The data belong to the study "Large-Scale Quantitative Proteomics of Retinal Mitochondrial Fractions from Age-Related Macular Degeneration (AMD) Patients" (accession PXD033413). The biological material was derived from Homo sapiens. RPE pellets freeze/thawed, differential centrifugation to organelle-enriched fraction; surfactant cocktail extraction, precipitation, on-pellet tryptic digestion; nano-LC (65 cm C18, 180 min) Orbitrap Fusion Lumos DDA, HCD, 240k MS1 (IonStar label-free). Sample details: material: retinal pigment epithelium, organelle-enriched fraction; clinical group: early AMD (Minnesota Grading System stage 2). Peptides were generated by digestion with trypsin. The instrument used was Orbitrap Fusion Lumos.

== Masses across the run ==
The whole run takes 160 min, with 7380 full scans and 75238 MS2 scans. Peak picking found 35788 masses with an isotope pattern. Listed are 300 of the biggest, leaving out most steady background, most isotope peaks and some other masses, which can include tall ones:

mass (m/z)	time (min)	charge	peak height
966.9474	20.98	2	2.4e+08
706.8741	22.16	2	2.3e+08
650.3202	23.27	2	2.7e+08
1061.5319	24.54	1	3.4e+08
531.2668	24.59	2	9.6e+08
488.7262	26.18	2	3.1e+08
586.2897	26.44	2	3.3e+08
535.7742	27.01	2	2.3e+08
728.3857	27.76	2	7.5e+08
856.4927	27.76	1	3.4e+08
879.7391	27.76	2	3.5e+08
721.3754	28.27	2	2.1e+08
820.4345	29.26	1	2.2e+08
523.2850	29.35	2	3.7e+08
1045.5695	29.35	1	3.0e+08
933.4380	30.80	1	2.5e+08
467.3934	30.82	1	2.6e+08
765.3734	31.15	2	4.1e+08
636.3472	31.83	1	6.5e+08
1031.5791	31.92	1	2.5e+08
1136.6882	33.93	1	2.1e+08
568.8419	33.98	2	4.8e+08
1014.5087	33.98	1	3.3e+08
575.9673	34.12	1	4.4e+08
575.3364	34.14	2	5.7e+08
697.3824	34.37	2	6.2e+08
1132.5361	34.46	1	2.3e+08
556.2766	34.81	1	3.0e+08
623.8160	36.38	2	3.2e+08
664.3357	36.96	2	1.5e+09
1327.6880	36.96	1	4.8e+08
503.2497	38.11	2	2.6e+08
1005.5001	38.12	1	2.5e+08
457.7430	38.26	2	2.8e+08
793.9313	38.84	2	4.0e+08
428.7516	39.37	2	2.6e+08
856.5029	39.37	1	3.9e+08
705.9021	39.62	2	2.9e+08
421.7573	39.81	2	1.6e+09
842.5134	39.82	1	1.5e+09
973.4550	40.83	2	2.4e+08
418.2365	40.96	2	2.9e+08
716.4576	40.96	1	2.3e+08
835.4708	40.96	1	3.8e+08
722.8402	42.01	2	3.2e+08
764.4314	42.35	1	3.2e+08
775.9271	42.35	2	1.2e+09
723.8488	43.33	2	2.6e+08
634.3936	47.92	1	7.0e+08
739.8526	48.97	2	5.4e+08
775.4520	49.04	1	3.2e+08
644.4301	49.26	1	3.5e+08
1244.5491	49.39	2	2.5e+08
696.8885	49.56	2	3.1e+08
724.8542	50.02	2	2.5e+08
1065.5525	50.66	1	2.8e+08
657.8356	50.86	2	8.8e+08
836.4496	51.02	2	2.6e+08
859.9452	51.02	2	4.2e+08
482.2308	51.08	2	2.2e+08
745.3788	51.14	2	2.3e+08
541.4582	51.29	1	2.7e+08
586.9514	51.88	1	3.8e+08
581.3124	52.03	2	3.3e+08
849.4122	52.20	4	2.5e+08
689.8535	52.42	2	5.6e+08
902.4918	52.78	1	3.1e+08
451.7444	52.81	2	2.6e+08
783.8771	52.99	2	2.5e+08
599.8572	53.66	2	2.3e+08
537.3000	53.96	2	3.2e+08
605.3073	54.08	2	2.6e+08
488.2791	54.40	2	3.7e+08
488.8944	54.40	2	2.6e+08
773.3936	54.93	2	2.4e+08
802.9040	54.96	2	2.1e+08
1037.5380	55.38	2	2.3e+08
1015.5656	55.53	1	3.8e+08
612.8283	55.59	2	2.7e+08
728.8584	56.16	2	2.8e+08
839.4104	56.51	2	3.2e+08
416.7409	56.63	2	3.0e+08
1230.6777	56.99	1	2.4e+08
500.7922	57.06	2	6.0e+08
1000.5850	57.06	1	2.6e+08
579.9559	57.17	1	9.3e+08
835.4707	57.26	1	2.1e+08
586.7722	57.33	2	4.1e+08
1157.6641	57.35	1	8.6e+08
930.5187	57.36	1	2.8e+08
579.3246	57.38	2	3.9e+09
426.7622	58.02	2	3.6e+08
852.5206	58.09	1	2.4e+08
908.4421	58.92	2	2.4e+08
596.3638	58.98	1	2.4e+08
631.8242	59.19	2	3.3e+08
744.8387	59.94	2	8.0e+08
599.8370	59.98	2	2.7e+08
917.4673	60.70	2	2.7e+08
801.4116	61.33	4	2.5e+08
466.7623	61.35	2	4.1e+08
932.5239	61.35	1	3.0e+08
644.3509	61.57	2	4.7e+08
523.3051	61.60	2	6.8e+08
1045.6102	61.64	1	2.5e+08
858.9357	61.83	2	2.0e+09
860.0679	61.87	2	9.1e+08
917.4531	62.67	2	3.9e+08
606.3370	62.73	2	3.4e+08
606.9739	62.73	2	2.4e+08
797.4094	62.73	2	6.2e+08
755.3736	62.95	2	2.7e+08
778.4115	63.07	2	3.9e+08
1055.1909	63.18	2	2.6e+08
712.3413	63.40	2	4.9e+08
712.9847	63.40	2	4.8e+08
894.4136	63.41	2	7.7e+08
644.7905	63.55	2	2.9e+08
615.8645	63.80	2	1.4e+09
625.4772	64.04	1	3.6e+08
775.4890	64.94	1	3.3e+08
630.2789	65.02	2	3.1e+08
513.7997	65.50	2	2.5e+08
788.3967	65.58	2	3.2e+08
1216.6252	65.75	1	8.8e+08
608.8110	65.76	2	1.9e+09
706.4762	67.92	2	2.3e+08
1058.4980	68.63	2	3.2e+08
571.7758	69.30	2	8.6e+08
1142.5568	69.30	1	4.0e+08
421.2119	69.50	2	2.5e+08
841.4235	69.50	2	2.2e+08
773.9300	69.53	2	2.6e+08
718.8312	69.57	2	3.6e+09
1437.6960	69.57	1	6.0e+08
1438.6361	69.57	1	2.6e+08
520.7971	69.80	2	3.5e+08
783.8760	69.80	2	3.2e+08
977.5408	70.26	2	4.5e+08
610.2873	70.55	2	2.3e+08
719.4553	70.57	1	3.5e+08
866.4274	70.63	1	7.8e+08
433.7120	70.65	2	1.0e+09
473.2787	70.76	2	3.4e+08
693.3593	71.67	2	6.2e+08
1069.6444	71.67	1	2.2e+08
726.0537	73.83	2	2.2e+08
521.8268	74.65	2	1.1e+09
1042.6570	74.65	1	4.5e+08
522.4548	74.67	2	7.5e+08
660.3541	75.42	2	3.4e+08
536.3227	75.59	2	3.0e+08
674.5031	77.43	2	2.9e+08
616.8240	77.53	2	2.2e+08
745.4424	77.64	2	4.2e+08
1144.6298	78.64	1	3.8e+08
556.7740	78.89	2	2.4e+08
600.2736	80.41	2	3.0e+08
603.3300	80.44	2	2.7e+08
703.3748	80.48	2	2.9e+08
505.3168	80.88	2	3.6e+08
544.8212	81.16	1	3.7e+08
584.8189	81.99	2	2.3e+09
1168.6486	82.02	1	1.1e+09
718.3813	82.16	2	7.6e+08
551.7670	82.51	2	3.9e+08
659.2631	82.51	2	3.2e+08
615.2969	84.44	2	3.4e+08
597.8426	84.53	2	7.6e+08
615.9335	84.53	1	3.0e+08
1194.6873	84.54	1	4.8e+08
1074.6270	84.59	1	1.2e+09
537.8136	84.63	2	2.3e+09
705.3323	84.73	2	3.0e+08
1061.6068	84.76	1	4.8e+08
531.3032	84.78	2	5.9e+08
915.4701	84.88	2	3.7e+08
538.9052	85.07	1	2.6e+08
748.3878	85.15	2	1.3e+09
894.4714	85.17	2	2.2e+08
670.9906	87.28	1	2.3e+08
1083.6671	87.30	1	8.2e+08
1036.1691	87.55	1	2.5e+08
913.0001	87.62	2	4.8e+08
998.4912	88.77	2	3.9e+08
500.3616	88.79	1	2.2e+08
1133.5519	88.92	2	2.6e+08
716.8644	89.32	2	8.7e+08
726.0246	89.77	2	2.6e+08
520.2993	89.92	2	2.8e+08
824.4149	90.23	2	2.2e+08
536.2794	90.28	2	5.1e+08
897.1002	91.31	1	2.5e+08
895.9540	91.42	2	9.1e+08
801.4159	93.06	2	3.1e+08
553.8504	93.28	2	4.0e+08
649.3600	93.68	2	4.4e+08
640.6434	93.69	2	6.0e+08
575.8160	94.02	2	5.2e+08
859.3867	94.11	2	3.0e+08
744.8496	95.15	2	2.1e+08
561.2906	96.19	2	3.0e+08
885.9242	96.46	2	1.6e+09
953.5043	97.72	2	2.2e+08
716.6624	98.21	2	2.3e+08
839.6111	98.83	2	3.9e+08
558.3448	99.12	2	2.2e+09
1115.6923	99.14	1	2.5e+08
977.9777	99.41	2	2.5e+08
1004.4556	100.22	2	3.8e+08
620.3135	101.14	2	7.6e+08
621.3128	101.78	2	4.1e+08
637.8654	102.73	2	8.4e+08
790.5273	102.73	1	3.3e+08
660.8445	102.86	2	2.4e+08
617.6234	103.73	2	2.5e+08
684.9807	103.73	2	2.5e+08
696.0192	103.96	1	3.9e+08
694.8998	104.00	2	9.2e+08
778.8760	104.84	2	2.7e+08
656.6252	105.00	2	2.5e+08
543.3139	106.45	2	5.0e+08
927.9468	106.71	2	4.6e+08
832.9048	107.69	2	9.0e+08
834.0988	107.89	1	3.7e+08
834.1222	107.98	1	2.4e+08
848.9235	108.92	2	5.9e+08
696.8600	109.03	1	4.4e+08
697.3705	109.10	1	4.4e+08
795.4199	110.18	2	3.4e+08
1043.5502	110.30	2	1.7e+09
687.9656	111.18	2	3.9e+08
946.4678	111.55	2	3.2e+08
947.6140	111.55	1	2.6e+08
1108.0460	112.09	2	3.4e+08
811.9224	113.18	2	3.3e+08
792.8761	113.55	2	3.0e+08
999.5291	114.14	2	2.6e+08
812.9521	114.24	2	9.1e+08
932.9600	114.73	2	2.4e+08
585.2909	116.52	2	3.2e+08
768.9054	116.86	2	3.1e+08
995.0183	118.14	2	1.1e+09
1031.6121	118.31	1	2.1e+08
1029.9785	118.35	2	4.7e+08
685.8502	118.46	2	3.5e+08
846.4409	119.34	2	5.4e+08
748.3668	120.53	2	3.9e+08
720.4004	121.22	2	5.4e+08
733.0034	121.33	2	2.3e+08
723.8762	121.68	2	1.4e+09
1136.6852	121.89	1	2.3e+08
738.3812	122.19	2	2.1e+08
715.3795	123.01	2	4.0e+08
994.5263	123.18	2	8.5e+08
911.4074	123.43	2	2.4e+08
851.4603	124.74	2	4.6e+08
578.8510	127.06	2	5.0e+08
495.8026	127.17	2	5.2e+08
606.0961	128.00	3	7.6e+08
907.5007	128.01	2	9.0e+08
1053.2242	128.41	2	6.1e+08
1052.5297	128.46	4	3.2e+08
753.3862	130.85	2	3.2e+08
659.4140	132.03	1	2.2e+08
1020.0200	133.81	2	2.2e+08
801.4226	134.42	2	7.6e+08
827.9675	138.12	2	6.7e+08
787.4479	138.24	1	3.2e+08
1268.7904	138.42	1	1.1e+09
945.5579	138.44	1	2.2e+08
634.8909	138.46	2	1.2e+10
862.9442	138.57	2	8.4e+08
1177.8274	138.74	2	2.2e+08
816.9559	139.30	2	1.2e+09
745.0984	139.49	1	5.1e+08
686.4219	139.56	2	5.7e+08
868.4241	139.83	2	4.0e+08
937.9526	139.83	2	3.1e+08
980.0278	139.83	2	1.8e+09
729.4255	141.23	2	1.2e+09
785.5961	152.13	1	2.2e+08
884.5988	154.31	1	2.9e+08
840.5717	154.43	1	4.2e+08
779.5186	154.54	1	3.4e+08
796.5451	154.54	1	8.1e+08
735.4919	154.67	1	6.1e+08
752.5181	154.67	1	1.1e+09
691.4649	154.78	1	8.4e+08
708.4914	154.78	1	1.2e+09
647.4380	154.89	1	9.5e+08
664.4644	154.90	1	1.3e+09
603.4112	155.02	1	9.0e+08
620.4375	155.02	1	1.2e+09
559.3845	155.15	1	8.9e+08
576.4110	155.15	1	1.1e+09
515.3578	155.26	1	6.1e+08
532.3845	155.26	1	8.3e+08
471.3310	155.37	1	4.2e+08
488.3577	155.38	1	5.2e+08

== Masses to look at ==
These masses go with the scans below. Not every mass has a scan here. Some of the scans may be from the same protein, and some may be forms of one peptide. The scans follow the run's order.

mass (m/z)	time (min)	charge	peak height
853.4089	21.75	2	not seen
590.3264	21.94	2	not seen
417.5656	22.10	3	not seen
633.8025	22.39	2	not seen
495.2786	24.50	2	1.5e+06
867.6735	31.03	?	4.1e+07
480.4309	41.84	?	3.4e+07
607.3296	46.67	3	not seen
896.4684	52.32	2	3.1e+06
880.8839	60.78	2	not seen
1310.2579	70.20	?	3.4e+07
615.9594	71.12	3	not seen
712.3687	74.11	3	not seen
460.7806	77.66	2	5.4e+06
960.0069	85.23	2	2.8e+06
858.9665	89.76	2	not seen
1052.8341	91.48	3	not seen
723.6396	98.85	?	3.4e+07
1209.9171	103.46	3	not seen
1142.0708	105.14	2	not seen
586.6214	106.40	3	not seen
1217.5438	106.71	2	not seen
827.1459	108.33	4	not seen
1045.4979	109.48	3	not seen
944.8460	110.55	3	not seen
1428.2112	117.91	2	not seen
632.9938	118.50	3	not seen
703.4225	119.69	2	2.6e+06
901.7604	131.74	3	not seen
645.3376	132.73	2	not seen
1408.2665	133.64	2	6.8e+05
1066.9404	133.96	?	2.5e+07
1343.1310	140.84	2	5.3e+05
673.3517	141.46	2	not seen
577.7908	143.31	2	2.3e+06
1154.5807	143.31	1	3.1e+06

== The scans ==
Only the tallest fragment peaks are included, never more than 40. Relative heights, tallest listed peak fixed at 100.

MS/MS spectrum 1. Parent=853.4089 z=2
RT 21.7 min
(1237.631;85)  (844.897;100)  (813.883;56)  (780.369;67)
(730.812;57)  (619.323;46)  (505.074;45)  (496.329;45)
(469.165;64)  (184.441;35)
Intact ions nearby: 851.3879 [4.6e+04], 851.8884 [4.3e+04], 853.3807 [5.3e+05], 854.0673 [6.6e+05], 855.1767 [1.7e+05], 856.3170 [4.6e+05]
Fragment ions:
mz,ion
469.165,b4+
496.329,y4+
619.323,y11++
730.812,b13++
780.369,b14++
844.897,precursor-NH3++
1237.631,y11+
Putative IDs:
* DTDHGPQNHHAHLVK (90%)

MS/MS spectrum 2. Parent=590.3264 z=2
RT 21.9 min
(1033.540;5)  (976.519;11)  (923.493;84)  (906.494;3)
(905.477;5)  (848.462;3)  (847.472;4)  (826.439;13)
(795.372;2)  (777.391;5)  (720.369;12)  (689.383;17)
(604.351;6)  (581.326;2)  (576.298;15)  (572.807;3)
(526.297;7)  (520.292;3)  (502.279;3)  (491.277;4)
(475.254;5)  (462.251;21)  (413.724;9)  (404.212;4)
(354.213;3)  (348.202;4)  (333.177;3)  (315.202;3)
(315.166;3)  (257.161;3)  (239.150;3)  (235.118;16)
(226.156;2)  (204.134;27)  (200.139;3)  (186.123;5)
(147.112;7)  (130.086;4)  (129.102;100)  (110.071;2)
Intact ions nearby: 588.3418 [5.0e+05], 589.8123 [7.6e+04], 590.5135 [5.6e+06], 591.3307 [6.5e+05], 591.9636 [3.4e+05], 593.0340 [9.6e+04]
Fragment ions:
mz,ion
110.071,immonium H
129.102,y1-H2O+
130.086,y1-NH3+
147.112,y1+
186.123,y2-H2O+
200.139,internal AK
204.134,y2+
226.156,internal KP
235.118,internal PH
239.150,b3-H2O+
257.161,b3+
315.166,y3-H2O+
333.177,y3+
348.202,internal PHI
354.213,b4+
404.212,y4+
413.724,y8++
462.251,y9++
475.254,y5+
491.277,b5+
526.297,y10++
576.298,y6+
581.326,precursor-H2O++
604.351,b6+
689.383,y7+
826.439,y8+
847.472,b9+
905.477,y9-H2O+
923.493,y9+
976.519,b10+
1033.540,b11+
Putative IDs:
* GAKPHITAAEGK (99%)

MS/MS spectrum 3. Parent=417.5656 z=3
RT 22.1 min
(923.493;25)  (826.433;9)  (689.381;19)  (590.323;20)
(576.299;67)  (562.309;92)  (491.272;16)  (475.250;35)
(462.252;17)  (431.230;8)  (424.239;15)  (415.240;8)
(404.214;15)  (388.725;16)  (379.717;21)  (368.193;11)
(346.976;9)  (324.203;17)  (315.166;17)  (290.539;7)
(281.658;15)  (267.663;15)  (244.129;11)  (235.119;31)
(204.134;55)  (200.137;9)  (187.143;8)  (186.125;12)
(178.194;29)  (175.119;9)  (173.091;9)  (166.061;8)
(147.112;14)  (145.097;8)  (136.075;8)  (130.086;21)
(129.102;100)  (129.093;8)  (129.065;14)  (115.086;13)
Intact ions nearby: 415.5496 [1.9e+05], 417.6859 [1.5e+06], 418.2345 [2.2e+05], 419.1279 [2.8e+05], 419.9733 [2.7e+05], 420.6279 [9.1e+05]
Compared with scan 2, the neutral mass is about 71.04 Da heavier. Shared peaks include that scan's y2+, y4+, y5+, y6+, y7+, y8+, y9+ and y9++. Shifted by that mass: that scan's b5+ to 562.309 (b6+ here).
Fragment ions:
mz,ion
129.065,b2+
129.102,y1-H2O+
130.086,y1-NH3+
145.097,internal TA-CO
147.112,y1+
173.091,internal TA
186.125,y2-H2O+
200.137,internal AK
204.134,y2+
235.119,internal PH
244.129,internal TAA
281.658,b6++
315.166,y3-H2O+
379.717,b8-H2O++
388.725,b8++
404.214,y4+
415.240,b9-H2O++
424.239,b9++
462.252,y9++
475.250,y5+
562.309,b6+
576.299,y6+
590.323,y12++
689.381,y7+
826.433,y8+
923.493,y9+
Putative IDs:
* AGAKPHITAAEGK (99%)

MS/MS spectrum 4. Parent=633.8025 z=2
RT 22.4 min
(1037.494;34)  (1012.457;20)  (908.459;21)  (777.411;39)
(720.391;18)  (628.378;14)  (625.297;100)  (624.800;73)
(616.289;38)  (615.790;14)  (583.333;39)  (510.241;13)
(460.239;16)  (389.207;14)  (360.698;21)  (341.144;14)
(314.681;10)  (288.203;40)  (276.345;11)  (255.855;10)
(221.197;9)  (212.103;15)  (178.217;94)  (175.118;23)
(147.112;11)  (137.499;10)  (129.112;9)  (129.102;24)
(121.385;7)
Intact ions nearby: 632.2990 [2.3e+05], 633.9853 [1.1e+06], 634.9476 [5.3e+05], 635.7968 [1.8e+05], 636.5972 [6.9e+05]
Fragment ions:
mz,ion
129.112,immonium R
175.118,y1+
212.103,b2-H2O+
288.203,y2+
341.144,b3-H2O+
360.698,y6++
389.207,y7++
510.241,y9-H2O++
583.333,y5+
624.800,precursor-H2O++
625.297,precursor-NH3++
720.391,y6+
777.411,y7+
908.459,y8+
1037.494,y9+
Putative IDs:
* QTEMGHGTHLR (99%)

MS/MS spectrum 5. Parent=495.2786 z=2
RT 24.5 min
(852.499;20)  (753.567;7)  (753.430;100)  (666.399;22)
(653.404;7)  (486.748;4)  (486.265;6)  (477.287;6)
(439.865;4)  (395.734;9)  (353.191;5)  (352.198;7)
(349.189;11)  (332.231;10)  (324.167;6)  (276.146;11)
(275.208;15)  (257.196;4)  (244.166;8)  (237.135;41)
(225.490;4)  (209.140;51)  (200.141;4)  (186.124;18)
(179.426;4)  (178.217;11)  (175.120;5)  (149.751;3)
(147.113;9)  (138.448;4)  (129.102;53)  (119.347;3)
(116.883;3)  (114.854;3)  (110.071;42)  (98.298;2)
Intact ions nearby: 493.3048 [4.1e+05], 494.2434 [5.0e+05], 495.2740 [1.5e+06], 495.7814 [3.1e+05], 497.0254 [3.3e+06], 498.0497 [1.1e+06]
Fragment ions:
mz,ion
110.071,immonium H
175.120,y1+
209.140,a2+
237.135,b2+
324.167,b3+
352.198,y3-NH3+
666.399,y6+
753.430,y7+
852.499,y8+
Putative IDs:
* HVSPVTPPR (98%)

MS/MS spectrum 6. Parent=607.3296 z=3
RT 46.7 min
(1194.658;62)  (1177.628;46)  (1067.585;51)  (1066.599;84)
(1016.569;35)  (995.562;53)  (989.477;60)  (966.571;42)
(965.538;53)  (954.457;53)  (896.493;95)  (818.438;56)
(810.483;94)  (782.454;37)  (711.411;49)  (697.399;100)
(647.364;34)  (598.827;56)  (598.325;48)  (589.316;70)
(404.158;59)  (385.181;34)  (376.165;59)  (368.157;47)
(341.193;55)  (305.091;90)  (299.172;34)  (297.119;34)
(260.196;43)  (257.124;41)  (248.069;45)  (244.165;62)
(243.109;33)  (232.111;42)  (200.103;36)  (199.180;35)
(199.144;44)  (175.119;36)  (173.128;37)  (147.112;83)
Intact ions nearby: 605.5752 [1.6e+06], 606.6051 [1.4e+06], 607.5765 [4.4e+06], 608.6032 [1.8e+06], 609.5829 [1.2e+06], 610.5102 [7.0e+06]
Fragment ions:
mz,ion
147.112,y1+
244.165,y4++
257.124,internal NAA
260.196,y2+
299.172,internal AVQ
368.157,b4-NH3+
385.181,b4+
589.316,y11-NH3++
647.364,y12++
711.411,y6+
782.454,y7+
896.493,y8+
995.562,y9+
1066.599,y10+
1177.628,y11-NH3+
1194.658,y11+
Putative IDs:
* AAQNAAVQAVNAHSNILK (99%)

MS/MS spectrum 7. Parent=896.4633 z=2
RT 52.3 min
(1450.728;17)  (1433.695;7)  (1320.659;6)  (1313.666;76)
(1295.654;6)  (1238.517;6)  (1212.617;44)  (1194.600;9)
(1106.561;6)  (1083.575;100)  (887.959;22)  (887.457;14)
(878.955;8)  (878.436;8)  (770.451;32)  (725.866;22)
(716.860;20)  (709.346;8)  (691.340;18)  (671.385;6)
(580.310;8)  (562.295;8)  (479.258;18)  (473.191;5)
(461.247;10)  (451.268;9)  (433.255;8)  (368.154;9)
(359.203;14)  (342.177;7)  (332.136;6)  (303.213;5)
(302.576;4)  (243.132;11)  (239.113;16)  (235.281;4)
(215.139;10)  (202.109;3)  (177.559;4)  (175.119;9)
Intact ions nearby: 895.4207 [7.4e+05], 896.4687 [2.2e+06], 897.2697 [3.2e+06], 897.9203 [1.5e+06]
Fragment ions:
mz,ion
175.119,y1+
215.139,a2+
239.113,internal HT
243.132,b2+
342.177,y3-NH3+
359.203,y3+
368.154,internal HTE
451.268,a4+
461.247,b4-H2O+
479.258,b4+
562.295,b5-H2O+
580.310,b5+
671.385,y6+
691.340,b6-H2O+
709.346,b6+
716.860,y13-H2O++
725.866,y13++
770.451,y7+
887.457,precursor-H2O++
887.959,precursor-NH3++
1083.575,y10+
1194.600,y11-H2O+
1212.617,y11+
1295.654,y12-H2O+
1313.666,y12+
1320.659,b12+
1433.695,y13-NH3+
1450.728,y13+
Putative IDs:
* ELVHTEPTDVAQLPSR (99%)

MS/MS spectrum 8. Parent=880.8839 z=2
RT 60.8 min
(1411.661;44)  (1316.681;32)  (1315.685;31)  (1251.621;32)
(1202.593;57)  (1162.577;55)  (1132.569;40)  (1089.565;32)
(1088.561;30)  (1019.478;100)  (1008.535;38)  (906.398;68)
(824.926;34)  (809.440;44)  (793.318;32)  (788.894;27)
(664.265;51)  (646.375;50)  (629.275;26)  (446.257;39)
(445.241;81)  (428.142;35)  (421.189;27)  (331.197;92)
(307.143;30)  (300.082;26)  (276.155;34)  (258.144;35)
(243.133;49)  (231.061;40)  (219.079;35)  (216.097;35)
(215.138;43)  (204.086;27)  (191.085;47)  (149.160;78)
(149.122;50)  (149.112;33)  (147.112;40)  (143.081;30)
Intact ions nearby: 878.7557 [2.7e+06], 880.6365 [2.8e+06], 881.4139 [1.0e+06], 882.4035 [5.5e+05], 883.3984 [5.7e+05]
Fragment ions:
mz,ion
147.112,y1+
191.085,a2+
219.079,b2+
258.144,y2-H2O+
276.155,y2+
446.257,y4+
646.375,y6+
809.440,y7+
1008.535,y9+
1251.621,y11+
1411.661,y12+
Putative IDs:
* SMMC[+57.0215]NEQAYSLAVEK (99%)

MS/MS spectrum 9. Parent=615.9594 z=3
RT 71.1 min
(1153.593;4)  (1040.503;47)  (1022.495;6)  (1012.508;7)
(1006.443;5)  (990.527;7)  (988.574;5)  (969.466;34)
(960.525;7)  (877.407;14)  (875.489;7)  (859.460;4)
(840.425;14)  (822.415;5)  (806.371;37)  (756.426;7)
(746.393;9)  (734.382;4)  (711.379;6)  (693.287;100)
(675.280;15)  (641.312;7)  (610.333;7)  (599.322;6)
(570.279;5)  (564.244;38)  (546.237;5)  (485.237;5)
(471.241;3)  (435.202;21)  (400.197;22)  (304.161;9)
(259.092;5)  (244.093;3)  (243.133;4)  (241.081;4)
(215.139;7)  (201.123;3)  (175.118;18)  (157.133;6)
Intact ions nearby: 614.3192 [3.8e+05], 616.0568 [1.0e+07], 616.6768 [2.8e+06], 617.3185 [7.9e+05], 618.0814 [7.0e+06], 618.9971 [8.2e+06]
Fragment ions:
mz,ion
175.118,y1+
215.139,internal LT
241.081,internal EE-H2O
243.133,internal IE
259.092,internal EE
304.161,y2+
400.197,b3+
435.202,y3+
485.237,b8++
546.237,y4-H2O+
564.244,y4+
570.279,internal PLTEE
610.333,b5+
641.312,internal PLTEEA
675.280,y5-H2O+
693.287,y5+
711.379,b6+
806.371,y6+
822.415,b7-H2O+
840.425,b7+
877.407,y7+
969.466,b8+
1006.443,y8+
1012.508,a9+
1022.495,b9-H2O+
1040.503,b9+
1153.593,b10+
Putative IDs:
* YVHPLTEEAIEEMER (99%)

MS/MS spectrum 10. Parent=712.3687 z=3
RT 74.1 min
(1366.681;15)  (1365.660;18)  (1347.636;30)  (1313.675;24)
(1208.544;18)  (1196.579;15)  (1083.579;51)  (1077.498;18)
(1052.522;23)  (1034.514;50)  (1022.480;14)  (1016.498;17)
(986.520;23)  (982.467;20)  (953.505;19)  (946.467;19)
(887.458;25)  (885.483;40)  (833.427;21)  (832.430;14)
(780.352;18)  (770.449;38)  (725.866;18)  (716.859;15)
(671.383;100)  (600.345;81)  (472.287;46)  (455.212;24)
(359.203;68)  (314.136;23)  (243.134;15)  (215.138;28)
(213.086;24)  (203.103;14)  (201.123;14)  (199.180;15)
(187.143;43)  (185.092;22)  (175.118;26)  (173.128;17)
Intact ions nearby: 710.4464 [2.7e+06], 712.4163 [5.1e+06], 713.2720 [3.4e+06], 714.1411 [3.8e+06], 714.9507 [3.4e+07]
Compared with scan 7, the neutral mass is about 343.17 Da heavier. Recurring here: scan 7's y1+, y3+, y6+, y7+, y10+, y12+ and y13++. Moved by the same mass: that scan's b6+ to 1052.522 (b9+ here).
Fragment ions:
mz,ion
175.118,y1+
185.092,internal PS
187.143,internal TI-CO
203.103,a2+
213.086,b2-H2O+
215.138,internal TI
243.134,internal IE
314.136,internal PTD
359.203,y3+
455.212,b4-H2O+
472.287,y4+
600.345,y5+
671.383,y6+
716.859,y13-H2O++
725.866,y13++
770.449,y7+
885.483,y8+
887.458,y16-H2O++
986.520,y9+
1034.514,b9-H2O+
1052.522,b9+
1083.579,y10+
1313.675,y12+
1347.636,b12-H2O+
1365.660,b12+
Putative IDs:
* ETIELVHTEPTDVAQLPSR (99%)

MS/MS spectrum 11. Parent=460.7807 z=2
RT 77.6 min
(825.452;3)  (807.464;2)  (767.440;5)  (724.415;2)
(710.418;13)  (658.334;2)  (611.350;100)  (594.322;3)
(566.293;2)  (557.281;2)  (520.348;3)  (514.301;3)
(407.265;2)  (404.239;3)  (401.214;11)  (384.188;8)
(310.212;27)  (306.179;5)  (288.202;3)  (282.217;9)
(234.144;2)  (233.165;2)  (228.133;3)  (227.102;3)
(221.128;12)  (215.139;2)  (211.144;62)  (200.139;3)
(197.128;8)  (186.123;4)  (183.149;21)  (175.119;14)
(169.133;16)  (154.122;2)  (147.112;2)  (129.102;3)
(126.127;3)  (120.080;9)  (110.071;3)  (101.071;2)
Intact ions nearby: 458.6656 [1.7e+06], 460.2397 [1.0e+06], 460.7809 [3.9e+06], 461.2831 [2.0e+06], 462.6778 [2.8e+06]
Fragment ions:
mz,ion
169.133,internal PV-CO
175.119,y1+
183.149,a2+
197.128,internal PV
211.144,b2+
227.102,internal EP
282.217,a3+
306.179,y5++
310.212,b3+
404.239,y7++
594.322,y5-NH3+
611.350,y5+
710.418,y6+
807.464,y7+
Putative IDs:
* IPVLEPPR (45%)
* none of these (55%)

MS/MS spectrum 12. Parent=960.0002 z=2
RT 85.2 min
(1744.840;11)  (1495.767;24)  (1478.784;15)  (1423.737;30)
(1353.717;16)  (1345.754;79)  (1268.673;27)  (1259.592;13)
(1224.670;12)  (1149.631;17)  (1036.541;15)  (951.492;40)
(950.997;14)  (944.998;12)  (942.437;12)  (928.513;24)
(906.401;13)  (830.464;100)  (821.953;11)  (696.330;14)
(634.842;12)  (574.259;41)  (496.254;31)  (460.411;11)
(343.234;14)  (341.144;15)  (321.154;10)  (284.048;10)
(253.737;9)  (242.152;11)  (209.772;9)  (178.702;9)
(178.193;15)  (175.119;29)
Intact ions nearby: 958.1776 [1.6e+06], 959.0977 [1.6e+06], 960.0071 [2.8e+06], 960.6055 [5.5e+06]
Fragment ions:
mz,ion
175.119,y1+
242.152,internal LQ
321.154,y2-NH3+
496.254,y4+
574.259,b6+
696.330,y6+
821.953,y15-NH3++
830.464,y15++
950.997,precursor-H2O++
951.492,precursor-NH3++
1036.541,y9+
1149.631,y10+
1345.754,y12+
1423.737,b14+
Putative IDs:
* SGDSARPVLLQVAESAYR (90%)

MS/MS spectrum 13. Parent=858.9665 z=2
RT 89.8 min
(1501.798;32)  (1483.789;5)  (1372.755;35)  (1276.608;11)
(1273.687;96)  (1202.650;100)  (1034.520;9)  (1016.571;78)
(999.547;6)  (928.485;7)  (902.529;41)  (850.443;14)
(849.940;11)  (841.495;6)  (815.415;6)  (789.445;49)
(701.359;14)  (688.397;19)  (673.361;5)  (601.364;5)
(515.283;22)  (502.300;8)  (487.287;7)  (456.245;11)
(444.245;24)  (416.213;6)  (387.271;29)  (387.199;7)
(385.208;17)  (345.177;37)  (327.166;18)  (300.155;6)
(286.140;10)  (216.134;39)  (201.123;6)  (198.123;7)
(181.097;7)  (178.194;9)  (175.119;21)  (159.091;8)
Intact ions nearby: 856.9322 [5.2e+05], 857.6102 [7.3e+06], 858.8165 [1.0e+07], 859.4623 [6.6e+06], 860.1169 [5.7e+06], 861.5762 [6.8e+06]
Fragment ions:
mz,ion
159.091,immonium W
175.119,y1+
198.123,b2-H2O+
216.134,b2+
300.155,internal EVA
327.166,b3-H2O+
345.177,b3+
387.271,y3+
416.213,internal NLTS
444.245,b4+
487.287,a5+
502.300,y4+
515.283,b5+
601.364,y5+
673.361,a6+
688.397,y6+
701.359,b6+
789.445,y7+
902.529,y8+
928.485,b8+
999.547,y9-NH3+
1016.571,y9+
1202.650,y10+
1273.687,y11+
1372.755,y12+
1483.789,y13-H2O+
1501.798,y13+
Putative IDs:
* SKEVAWNLTSVDLVR (99%)

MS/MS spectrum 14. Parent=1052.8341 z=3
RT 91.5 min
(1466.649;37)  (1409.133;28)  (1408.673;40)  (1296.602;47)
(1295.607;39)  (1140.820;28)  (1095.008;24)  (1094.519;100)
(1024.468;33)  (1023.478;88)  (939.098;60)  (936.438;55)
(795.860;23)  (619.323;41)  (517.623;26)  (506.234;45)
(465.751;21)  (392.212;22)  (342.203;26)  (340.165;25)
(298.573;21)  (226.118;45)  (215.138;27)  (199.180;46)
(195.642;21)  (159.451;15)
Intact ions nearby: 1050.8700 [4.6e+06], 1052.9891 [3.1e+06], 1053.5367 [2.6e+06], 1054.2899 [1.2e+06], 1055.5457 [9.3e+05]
Fragment ions:
mz,ion
199.180,a2+
215.138,internal LT
226.118,internal PQ
340.165,internal PQN
342.203,b3+
506.234,y4+
619.323,y5+
936.438,y8+
1023.478,y9+
1094.519,y10+
1295.607,y24++
Putative IDs:
* LLDPQNSNSPLTHGC[+57.0215]LDSLASTTDIC[+57.0215]QAK (90%)

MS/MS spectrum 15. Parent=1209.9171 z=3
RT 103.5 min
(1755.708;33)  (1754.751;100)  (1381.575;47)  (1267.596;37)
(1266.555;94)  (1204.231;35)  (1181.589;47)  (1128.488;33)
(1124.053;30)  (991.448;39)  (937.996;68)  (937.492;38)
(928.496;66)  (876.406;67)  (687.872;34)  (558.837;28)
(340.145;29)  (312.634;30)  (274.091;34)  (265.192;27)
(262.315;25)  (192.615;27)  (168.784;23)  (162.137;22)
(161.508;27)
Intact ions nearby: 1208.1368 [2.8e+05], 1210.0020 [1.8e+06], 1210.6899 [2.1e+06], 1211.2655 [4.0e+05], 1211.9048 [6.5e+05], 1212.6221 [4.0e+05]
Fragment ions:
mz,ion
687.872,b12++
876.406,y8+
928.496,b16-H2O++
937.492,b16++
937.996,b16++ iso1
991.448,y9+
1181.589,b20++
1204.231,precursor-NH3+++
1266.555,y12+
1381.575,y13+
1754.751,y16+
Putative IDs:
* LLRPSLAELHDELEKEPFEDGFAN[+0.9840]GEESTPTR (60%)
* none of these (40%)

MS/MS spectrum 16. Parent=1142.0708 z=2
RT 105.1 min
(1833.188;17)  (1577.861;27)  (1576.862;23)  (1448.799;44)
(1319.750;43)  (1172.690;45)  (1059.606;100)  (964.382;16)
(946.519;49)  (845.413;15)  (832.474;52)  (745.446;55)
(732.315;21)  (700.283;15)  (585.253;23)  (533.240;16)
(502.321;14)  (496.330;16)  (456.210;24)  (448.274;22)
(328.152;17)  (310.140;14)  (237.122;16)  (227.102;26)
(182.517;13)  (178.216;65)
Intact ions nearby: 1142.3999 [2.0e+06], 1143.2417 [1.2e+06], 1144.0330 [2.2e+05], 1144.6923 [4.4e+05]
Fragment ions:
mz,ion
227.102,internal PE
237.122,a2+
310.140,internal PET-H2O
328.152,internal PET
448.274,y4+
456.210,internal PETQ
585.253,internal PETQE
732.315,internal PETQEF
745.446,y7+
832.474,y8+
946.519,y9+
964.382,b8+
1059.606,y10+
1172.690,y11+
1319.750,y12+
1448.799,y13+
1576.862,y14+
1577.861,y14+ iso1
Putative IDs:
* TYDPETQEFILNSPTVTSIK (90%)

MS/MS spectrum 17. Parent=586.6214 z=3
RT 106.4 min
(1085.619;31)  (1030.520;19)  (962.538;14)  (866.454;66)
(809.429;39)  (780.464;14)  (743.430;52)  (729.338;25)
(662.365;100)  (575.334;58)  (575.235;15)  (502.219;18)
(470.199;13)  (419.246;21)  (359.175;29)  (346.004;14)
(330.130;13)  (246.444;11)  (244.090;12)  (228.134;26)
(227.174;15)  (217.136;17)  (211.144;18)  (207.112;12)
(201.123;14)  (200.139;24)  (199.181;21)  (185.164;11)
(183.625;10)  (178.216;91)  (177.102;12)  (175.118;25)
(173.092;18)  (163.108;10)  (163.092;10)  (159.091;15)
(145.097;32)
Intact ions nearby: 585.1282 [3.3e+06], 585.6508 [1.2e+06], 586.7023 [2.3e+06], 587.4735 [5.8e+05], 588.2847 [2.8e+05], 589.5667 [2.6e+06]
Fragment ions:
mz,ion
145.097,a2+
173.092,b2+
175.118,y1+
200.139,internal LN-CO
228.134,internal LN
330.130,internal AEE
419.246,y3+
502.219,b5+
575.334,y5+
662.365,y6+
729.338,b7+
809.429,y7+
866.454,y8+
Putative IDs:
* TAEEALNYGFSGVMLR (99%)

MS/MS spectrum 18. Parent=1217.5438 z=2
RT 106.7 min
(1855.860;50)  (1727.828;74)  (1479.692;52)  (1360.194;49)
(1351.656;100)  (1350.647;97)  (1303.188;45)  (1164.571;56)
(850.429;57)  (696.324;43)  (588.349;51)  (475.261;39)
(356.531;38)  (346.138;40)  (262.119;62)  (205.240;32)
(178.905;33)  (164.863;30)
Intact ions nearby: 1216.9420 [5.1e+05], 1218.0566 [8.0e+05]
Fragment ions:
mz,ion
262.119,b2+
346.138,b3-NH3+
475.261,y4+
588.349,y5+
850.429,y7+
1164.571,y10+
1350.647,y12+
1351.656,y12+ iso1
1479.692,y13+
1727.828,y15+
Putative IDs:
* NFTPSC[+57.0215]TFEGENTVMMLQTAR (90%)

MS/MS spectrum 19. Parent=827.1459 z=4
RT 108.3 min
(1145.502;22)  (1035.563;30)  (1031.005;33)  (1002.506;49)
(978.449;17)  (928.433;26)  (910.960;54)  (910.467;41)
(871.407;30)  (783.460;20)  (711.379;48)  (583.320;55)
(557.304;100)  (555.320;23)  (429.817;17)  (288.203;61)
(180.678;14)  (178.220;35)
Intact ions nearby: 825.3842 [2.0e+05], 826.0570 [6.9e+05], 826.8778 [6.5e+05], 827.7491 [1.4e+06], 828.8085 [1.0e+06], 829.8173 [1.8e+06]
Fragment ions:
mz,ion
288.203,y2+
557.304,y5+
583.320,b5+
711.379,b6+
871.407,b7+
910.467,y15++
928.433,b8+
1002.506,y17++
1031.005,y18++
1035.563,y9+
Putative IDs:
* REPTVQC[+57.0215]GSETGPSPEWMLQHDLIPGDLR (90%)

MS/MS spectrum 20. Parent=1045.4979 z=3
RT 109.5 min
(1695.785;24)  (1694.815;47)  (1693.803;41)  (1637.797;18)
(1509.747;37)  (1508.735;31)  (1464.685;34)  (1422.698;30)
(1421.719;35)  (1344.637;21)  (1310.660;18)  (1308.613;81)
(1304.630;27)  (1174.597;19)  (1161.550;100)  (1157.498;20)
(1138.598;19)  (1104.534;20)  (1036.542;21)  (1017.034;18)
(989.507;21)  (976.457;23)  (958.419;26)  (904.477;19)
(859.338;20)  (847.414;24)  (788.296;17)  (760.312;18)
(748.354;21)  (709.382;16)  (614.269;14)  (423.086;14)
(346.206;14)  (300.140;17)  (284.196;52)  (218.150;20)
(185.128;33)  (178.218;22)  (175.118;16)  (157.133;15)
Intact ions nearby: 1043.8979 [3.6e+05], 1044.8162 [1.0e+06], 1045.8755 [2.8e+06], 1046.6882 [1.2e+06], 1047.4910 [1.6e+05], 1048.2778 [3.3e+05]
Fragment ions:
mz,ion
218.150,y2+
300.140,b3-H2O+
346.206,y3+
614.269,b12-NH3++
709.382,y6+
760.312,a7+
788.296,b7+
859.338,b8+
958.419,b9+
989.507,y17++
1138.598,y20++
1157.498,b11+
1304.630,y11+
1464.685,y12+
Putative IDs:
* MSVMDSHAVAQSVLTLC[+57.0215]GC[+57.0215]HLQSYIQAK (90%)

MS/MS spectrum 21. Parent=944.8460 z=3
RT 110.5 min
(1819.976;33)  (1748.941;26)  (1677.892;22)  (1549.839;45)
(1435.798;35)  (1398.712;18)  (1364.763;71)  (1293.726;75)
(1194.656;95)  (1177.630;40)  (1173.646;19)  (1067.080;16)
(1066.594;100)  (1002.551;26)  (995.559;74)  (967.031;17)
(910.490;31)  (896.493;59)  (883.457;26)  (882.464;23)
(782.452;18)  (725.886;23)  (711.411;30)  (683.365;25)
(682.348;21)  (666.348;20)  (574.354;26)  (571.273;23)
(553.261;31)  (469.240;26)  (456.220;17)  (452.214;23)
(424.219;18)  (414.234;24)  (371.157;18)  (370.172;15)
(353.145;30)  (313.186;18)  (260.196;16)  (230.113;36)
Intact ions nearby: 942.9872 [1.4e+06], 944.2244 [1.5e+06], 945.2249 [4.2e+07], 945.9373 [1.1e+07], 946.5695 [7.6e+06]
Against scan 6, the neutral mass is about 1012.55 Da heavier. The peaks in common include scan 6's y2+, y6+, y7+, y8+, y9+, y10+ and y11+.
Fragment ions:
mz,ion
230.113,b2+
260.196,y2+
313.186,internal LQA
370.172,b4-H2O+
371.157,b4-NH3+
414.234,internal TLQA
469.240,b5-H2O+
571.273,b6-NH3+
574.354,y5+
683.365,b7-H2O+
711.411,y6+
782.452,y7+
882.464,b9-H2O+
883.457,b9-NH3+
896.493,y8+
910.490,y18++
967.031,y19++
995.559,y9+
1002.551,y20++
1066.594,y10+
1173.646,y23++
1177.630,y11-NH3+
1194.656,y11+
1293.726,y12+
1364.763,y13+
1435.798,y14+
1549.839,y15+
1677.892,y16+
1748.941,y17+
1819.976,y18+
Putative IDs:
* QTASVTLQAIAAQNAAVQAVNAHSNILK (99%)

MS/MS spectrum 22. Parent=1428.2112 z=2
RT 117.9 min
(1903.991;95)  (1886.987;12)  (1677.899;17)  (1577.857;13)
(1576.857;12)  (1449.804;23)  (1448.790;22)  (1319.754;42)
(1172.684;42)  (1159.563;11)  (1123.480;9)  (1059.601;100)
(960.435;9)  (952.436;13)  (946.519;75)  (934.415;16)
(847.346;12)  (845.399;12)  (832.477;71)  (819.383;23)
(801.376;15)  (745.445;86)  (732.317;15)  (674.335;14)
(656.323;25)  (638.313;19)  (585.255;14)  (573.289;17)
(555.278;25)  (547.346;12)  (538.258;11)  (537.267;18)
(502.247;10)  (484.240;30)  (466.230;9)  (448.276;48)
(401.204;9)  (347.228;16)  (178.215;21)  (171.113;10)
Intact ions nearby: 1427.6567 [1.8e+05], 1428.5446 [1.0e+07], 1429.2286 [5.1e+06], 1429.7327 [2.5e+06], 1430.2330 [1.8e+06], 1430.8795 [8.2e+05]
Relative to scan 16, the neutral mass is about 572.28 Da heavier. Shared peaks include that scan's y7+, y8+, y9+, y10+, y11+, y12+, y13+ and y14+.
Fragment ions:
mz,ion
171.113,b2+
347.228,y3+
401.204,b4+
448.276,y4+
484.240,b5-H2O+
502.247,b5+
547.346,y5+
555.278,b6-H2O+
573.289,b6+
656.323,b7-H2O+
674.335,b7+
732.317,internal PETQEF
745.445,y7+
819.383,b8-H2O+
832.477,y8+
934.415,b9-H2O+
946.519,y9+
1059.601,y10+
1172.684,y11+
1319.754,y12+
1448.790,y13+
1449.804,y13+ iso1
1576.857,y14+
1577.857,y14+ iso1
1677.899,y15+
1886.987,y17-NH3+
1903.991,y17+
Putative IDs:
* GLETTATYDPETQEFILNSPTVTSIK (99%)

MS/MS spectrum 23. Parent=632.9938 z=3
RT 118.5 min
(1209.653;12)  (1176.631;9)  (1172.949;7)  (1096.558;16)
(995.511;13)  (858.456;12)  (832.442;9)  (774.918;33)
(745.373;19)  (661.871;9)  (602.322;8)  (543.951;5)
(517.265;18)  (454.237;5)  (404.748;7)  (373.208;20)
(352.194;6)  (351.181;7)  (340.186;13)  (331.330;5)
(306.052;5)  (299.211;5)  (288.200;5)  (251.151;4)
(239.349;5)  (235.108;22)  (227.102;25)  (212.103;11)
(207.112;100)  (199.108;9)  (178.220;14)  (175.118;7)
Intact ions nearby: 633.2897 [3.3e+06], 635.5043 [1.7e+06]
Fragment ions:
mz,ion
199.108,internal PE-CO
207.112,a2+
212.103,internal NP
227.102,internal PE
235.108,b2+
251.151,internal HI
340.186,internal PEL
373.208,y3+
517.265,y5+
661.871,y12++
745.373,y7+
774.918,y14++
858.456,y8+
995.511,y9+
1096.558,y10+
1209.653,y11+
Putative IDs:
* SFNPELLTHILDGSPEK (99%)

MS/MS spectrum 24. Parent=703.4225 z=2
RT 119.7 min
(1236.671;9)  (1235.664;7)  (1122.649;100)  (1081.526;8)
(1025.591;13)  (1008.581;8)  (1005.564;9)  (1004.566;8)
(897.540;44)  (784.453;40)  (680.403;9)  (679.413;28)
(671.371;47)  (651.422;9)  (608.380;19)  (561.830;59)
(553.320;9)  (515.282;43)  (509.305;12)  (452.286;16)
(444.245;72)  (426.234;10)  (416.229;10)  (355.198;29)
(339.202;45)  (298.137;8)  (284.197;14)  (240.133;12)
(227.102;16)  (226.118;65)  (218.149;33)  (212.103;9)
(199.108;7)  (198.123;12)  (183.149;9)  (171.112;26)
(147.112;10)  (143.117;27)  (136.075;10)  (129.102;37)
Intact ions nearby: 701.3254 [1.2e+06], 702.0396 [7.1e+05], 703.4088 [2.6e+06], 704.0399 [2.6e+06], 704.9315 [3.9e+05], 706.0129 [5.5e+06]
Fragment ions:
mz,ion
143.117,a2+
171.112,b2+
198.123,internal PQ-CO
199.108,internal PE-CO
218.149,y2+
226.118,internal PQ
227.102,internal PE
284.197,b3+
298.137,internal APE
339.202,internal LPQ
355.198,internal PEK
426.234,y4-H2O+
444.245,y4+
452.286,internal LLPQ
509.305,b5+
515.282,y5+
553.320,y11-NH3++
561.830,y11++
608.380,internal PQLLGV
671.371,y7+
784.453,y8+
897.540,y9+
1008.581,y10-NH3+
1025.591,y10+
1122.649,y11+
Putative IDs:
* GLLPQLLGVAPEKA (70%)
* GLIPQLIGVAPEKA (25%)
These differ only by I and L, which have the same mass.

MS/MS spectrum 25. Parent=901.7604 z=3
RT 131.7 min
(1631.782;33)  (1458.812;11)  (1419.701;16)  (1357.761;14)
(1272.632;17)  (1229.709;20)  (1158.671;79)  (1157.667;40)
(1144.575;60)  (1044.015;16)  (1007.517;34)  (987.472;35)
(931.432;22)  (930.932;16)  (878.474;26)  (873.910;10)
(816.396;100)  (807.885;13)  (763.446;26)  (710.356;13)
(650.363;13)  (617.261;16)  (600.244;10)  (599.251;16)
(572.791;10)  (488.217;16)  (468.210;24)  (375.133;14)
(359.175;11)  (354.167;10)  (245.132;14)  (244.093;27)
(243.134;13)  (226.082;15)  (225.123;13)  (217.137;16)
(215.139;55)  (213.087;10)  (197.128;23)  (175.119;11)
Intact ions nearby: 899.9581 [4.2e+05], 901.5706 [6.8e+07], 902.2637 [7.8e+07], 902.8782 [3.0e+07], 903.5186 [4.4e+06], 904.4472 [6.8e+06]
Fragment ions:
mz,ion
175.119,y1+
213.087,internal DP
215.139,a2+
217.137,internal MI-CO
225.123,b2-H2O+
226.082,internal EN-H2O
243.134,b2+
244.093,internal EN
245.132,internal MI
354.167,b3-H2O+
359.175,internal NMI
375.133,internal ENM
468.210,b4-H2O+
488.217,internal IENM
572.791,y9++
599.251,b5-H2O+
617.261,b5+
650.363,y5+
710.356,y11++
763.446,y6+
807.885,y13-NH3++
816.396,y13++
873.910,y14++
878.474,y7+
930.932,y15++
931.432,y15++ iso1
987.472,y16++
1007.517,y8+
1044.015,y17++
1144.575,y9+
1272.632,y10+
1419.701,y11+
1631.782,y13+
Putative IDs:
* EIENMILNDPDFQHEDLNFLTR (99%)

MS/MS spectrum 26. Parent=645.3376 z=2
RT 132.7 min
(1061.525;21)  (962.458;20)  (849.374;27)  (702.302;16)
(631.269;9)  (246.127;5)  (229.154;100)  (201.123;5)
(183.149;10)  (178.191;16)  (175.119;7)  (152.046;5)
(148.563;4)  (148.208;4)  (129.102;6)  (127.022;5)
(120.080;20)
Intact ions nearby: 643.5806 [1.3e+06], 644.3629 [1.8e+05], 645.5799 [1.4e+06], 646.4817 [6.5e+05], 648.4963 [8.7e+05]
Fragment ions:
mz,ion
120.080,immonium F
229.154,y2+
631.269,b5+
702.302,b6+
849.374,b7+
962.458,b8+
1061.525,b9+
Putative IDs:
* C[+57.0215]YGLHAFIVPI (99%)

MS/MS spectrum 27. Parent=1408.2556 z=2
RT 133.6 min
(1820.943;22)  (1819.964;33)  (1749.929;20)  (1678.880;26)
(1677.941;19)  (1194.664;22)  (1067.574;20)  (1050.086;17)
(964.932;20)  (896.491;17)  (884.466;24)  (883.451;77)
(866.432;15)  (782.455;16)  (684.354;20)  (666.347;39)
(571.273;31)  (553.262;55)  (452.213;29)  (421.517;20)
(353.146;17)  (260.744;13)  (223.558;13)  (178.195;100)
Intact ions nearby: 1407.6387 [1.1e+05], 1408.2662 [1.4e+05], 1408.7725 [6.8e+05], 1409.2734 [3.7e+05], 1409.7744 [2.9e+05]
Compared with scan 21, this peptide measures about 17.02 Da lighter. Recurring here: that scan's y7+, y8+, y11+ and y18+.
Fragment ions:
mz,ion
353.146,b4-H2O+
452.213,b5-H2O+
553.262,b6-H2O+
571.273,b6+
666.347,b7-H2O+
684.354,b7+
782.455,y7+
866.432,b9-NH3+
883.451,b9+
896.491,y8+
1067.574,b11+
1194.664,y11+
1749.929,b18+
1819.964,y18+
1820.943,b19+
Putative IDs:
* [-17.0265]-QTASVTLQAIAAQNAAVQAVNAHSNILK (90%)

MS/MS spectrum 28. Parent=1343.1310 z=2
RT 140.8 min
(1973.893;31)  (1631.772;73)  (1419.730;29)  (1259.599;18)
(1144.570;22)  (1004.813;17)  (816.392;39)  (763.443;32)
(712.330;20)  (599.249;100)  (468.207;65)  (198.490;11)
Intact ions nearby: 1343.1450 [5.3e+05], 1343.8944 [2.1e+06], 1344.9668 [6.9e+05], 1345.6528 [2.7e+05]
Fragment ions:
mz,ion
468.207,b4+
599.249,b5+
712.330,b6+
763.443,y6+
816.392,y13++
1144.570,y9+
1631.772,y13+
Putative IDs:
* [-18.0106]-EIENMILNDPDFQHEDLNFLTR (40%)
* none of these (60%)

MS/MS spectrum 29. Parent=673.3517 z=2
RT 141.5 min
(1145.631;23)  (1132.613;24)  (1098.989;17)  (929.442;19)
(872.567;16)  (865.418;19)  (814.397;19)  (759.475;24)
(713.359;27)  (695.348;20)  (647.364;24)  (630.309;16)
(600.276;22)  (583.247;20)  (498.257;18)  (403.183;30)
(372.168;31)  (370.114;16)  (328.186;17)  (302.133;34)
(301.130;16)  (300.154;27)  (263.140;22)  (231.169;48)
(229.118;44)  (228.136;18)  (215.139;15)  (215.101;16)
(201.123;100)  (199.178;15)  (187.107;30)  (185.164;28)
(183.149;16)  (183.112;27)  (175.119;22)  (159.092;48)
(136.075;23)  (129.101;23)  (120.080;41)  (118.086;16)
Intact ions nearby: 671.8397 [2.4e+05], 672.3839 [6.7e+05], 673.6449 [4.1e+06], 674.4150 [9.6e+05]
Fragment ions:
mz,ion
118.086,y1+
159.092,immonium W
201.123,a2+
229.118,b2+
231.169,y2+
300.154,b3+
302.133,internal SVD
328.186,y3-H2O+
372.168,internal AWN
403.183,internal TSVD
583.247,b5-NH3+
600.276,b5+
695.348,b6-H2O+
713.359,b6+
Putative IDs:
* EVAWNLTSVDLV (99%)

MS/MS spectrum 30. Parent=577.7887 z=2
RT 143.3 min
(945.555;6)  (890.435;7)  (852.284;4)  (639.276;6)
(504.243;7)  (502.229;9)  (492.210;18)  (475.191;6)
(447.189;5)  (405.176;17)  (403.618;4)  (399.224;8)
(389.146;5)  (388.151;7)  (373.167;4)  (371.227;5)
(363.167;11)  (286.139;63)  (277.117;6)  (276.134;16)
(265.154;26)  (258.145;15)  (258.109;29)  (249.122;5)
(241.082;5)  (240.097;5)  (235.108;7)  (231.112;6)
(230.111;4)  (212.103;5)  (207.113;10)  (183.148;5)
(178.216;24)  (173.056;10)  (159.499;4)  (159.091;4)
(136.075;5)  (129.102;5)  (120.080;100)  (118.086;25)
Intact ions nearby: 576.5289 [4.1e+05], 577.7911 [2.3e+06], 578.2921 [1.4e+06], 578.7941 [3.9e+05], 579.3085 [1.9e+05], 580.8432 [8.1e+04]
Fragment ions:
mz,ion
118.086,y1+
120.080,immonium F
173.056,b2+
207.113,internal SF-CO
230.111,internal QE-CO
235.108,internal SF
240.097,internal QE-H2O
249.122,internal EF-CO
258.109,internal QE
258.145,a3+
265.154,y2+
276.134,internal FQ
277.117,internal EF
286.139,b3+
363.167,internal SFQ
371.227,a4+
399.224,b4+
405.176,internal FQE
492.210,internal SFQE
504.243,y4-H2O+
Putative IDs:
* DGLISFQEFV (99%)

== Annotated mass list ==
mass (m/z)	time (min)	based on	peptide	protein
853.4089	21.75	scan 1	DTDHGPQNHHAHLVK	ALDH1L1
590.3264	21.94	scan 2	GAKPHITAAEGK	IMMT
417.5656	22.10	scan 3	AGAKPHITAAEGK	IMMT
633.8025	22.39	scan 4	QTEMGHGTHLR	ACOX1
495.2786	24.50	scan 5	HVSPVTPPR	ADAM9
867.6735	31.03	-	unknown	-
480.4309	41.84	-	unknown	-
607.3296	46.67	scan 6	AAQNAAVQAVNAHSNILK	IMMT
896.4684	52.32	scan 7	ELVHTEPTDVAQLPSR	TWF2
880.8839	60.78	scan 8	SMMC[+57.0215]NEQAYSLAVEK	NDUFS2
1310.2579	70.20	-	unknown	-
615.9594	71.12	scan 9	YVHPLTEEAIEEMER	FECH
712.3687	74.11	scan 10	ETIELVHTEPTDVAQLPSR	TWF2
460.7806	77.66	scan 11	IPVLEPPR (only a guess)	-
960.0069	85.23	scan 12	SGDSARPVLLQVAESAYR	SLC25A13
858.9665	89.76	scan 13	SKEVAWNLTSVDLVR	ACOX1
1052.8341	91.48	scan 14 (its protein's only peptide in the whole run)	LLDPQNSNSPLTHGC[+57.0215]LDSLASTTDIC[+57.0215]QAK	BAMBI (rests on one peptide)
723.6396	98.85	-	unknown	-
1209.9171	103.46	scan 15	LLRPSLAELHDELEKEPFEDGFAN[+0.9840]GEESTPTR (uncertain)	SLC12A2, if the peptide is right
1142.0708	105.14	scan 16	TYDPETQEFILNSPTVTSIK	ACOX1
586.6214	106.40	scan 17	TAEEALNYGFSGVMLR	NDUFS2
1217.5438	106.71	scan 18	NFTPSC[+57.0215]TFEGENTVMMLQTAR	ACOX1
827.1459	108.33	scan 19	REPTVQC[+57.0215]GSETGPSPEWMLQHDLIPGDLR	IL17RB
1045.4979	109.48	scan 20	MSVMDSHAVAQSVLTLC[+57.0215]GC[+57.0215]HLQSYIQAK	SNX19
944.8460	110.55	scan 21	QTASVTLQAIAAQNAAVQAVNAHSNILK	IMMT
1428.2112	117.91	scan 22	GLETTATYDPETQEFILNSPTVTSIK	ACOX1
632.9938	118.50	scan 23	SFNPELLTHILDGSPEK	ACOX1
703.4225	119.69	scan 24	GLLPQLLGVAPEKA (I or L uncertain)	SLC25A13 (or a close relative)
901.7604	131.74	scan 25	EIENMILNDPDFQHEDLNFLTR	ACOX1
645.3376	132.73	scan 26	C[+57.0215]YGLHAFIVPI	ACOX1
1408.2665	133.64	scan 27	[-17.0265]-QTASVTLQAIAAQNAAVQAVNAHSNILK	IMMT
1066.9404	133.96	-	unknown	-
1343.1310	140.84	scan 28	[-18.0106]-EIENMILNDPDFQHEDLNFLTR (only a guess)	ACOX1, if the peptide is right
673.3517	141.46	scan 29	EVAWNLTSVDLV	ACOX1
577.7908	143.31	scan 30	DGLISFQEFV	SLC25A13
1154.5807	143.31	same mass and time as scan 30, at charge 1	DGLISFQEFV	SLC25A13

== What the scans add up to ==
- Scans 2, 3, 6, 21 and 27: 4 peptides of MICOS complex subunit MIC60 (IMMT, Q16891). These scans cover residues 230-257 and 318-330 of its 758 residues.
- Scans 4, 13, 16, 18, 22, 23, 25, 26 and 29: 9 peptides of Peroxisomal acyl-coenzyme A oxidase 1 (ACOX1, Q15067). These scans cover residues 13-29, 35-56, 138-174, 199-209, 413-433 and 511-525 of its 660 residues. Scan 28 may belong here too.
- Scans 7 and 10: 2 peptides of Twinfilin-2 (TWF2, Q6IBS0). These scans cover residues 210-228 of its 349 residues.
- Scans 8 and 17: 2 peptides of NADH dehydrogenase [ubiquinone] iron-sulfur protein 2, mitochondrial (NDUFS2, O75306). These scans cover residues 143-157 and 279-294 of its 463 residues.
- Scans 12, 24 and 30: 3 peptides of Electrogenic aspartate/glutamate antiporter SLC25A13, mitochondrial (SLC25A13, Q9UJS0). These scans cover residues 70-79, 314-331 and 393-406 of its 675 residues. 1 of the peptides could also come from a close relative.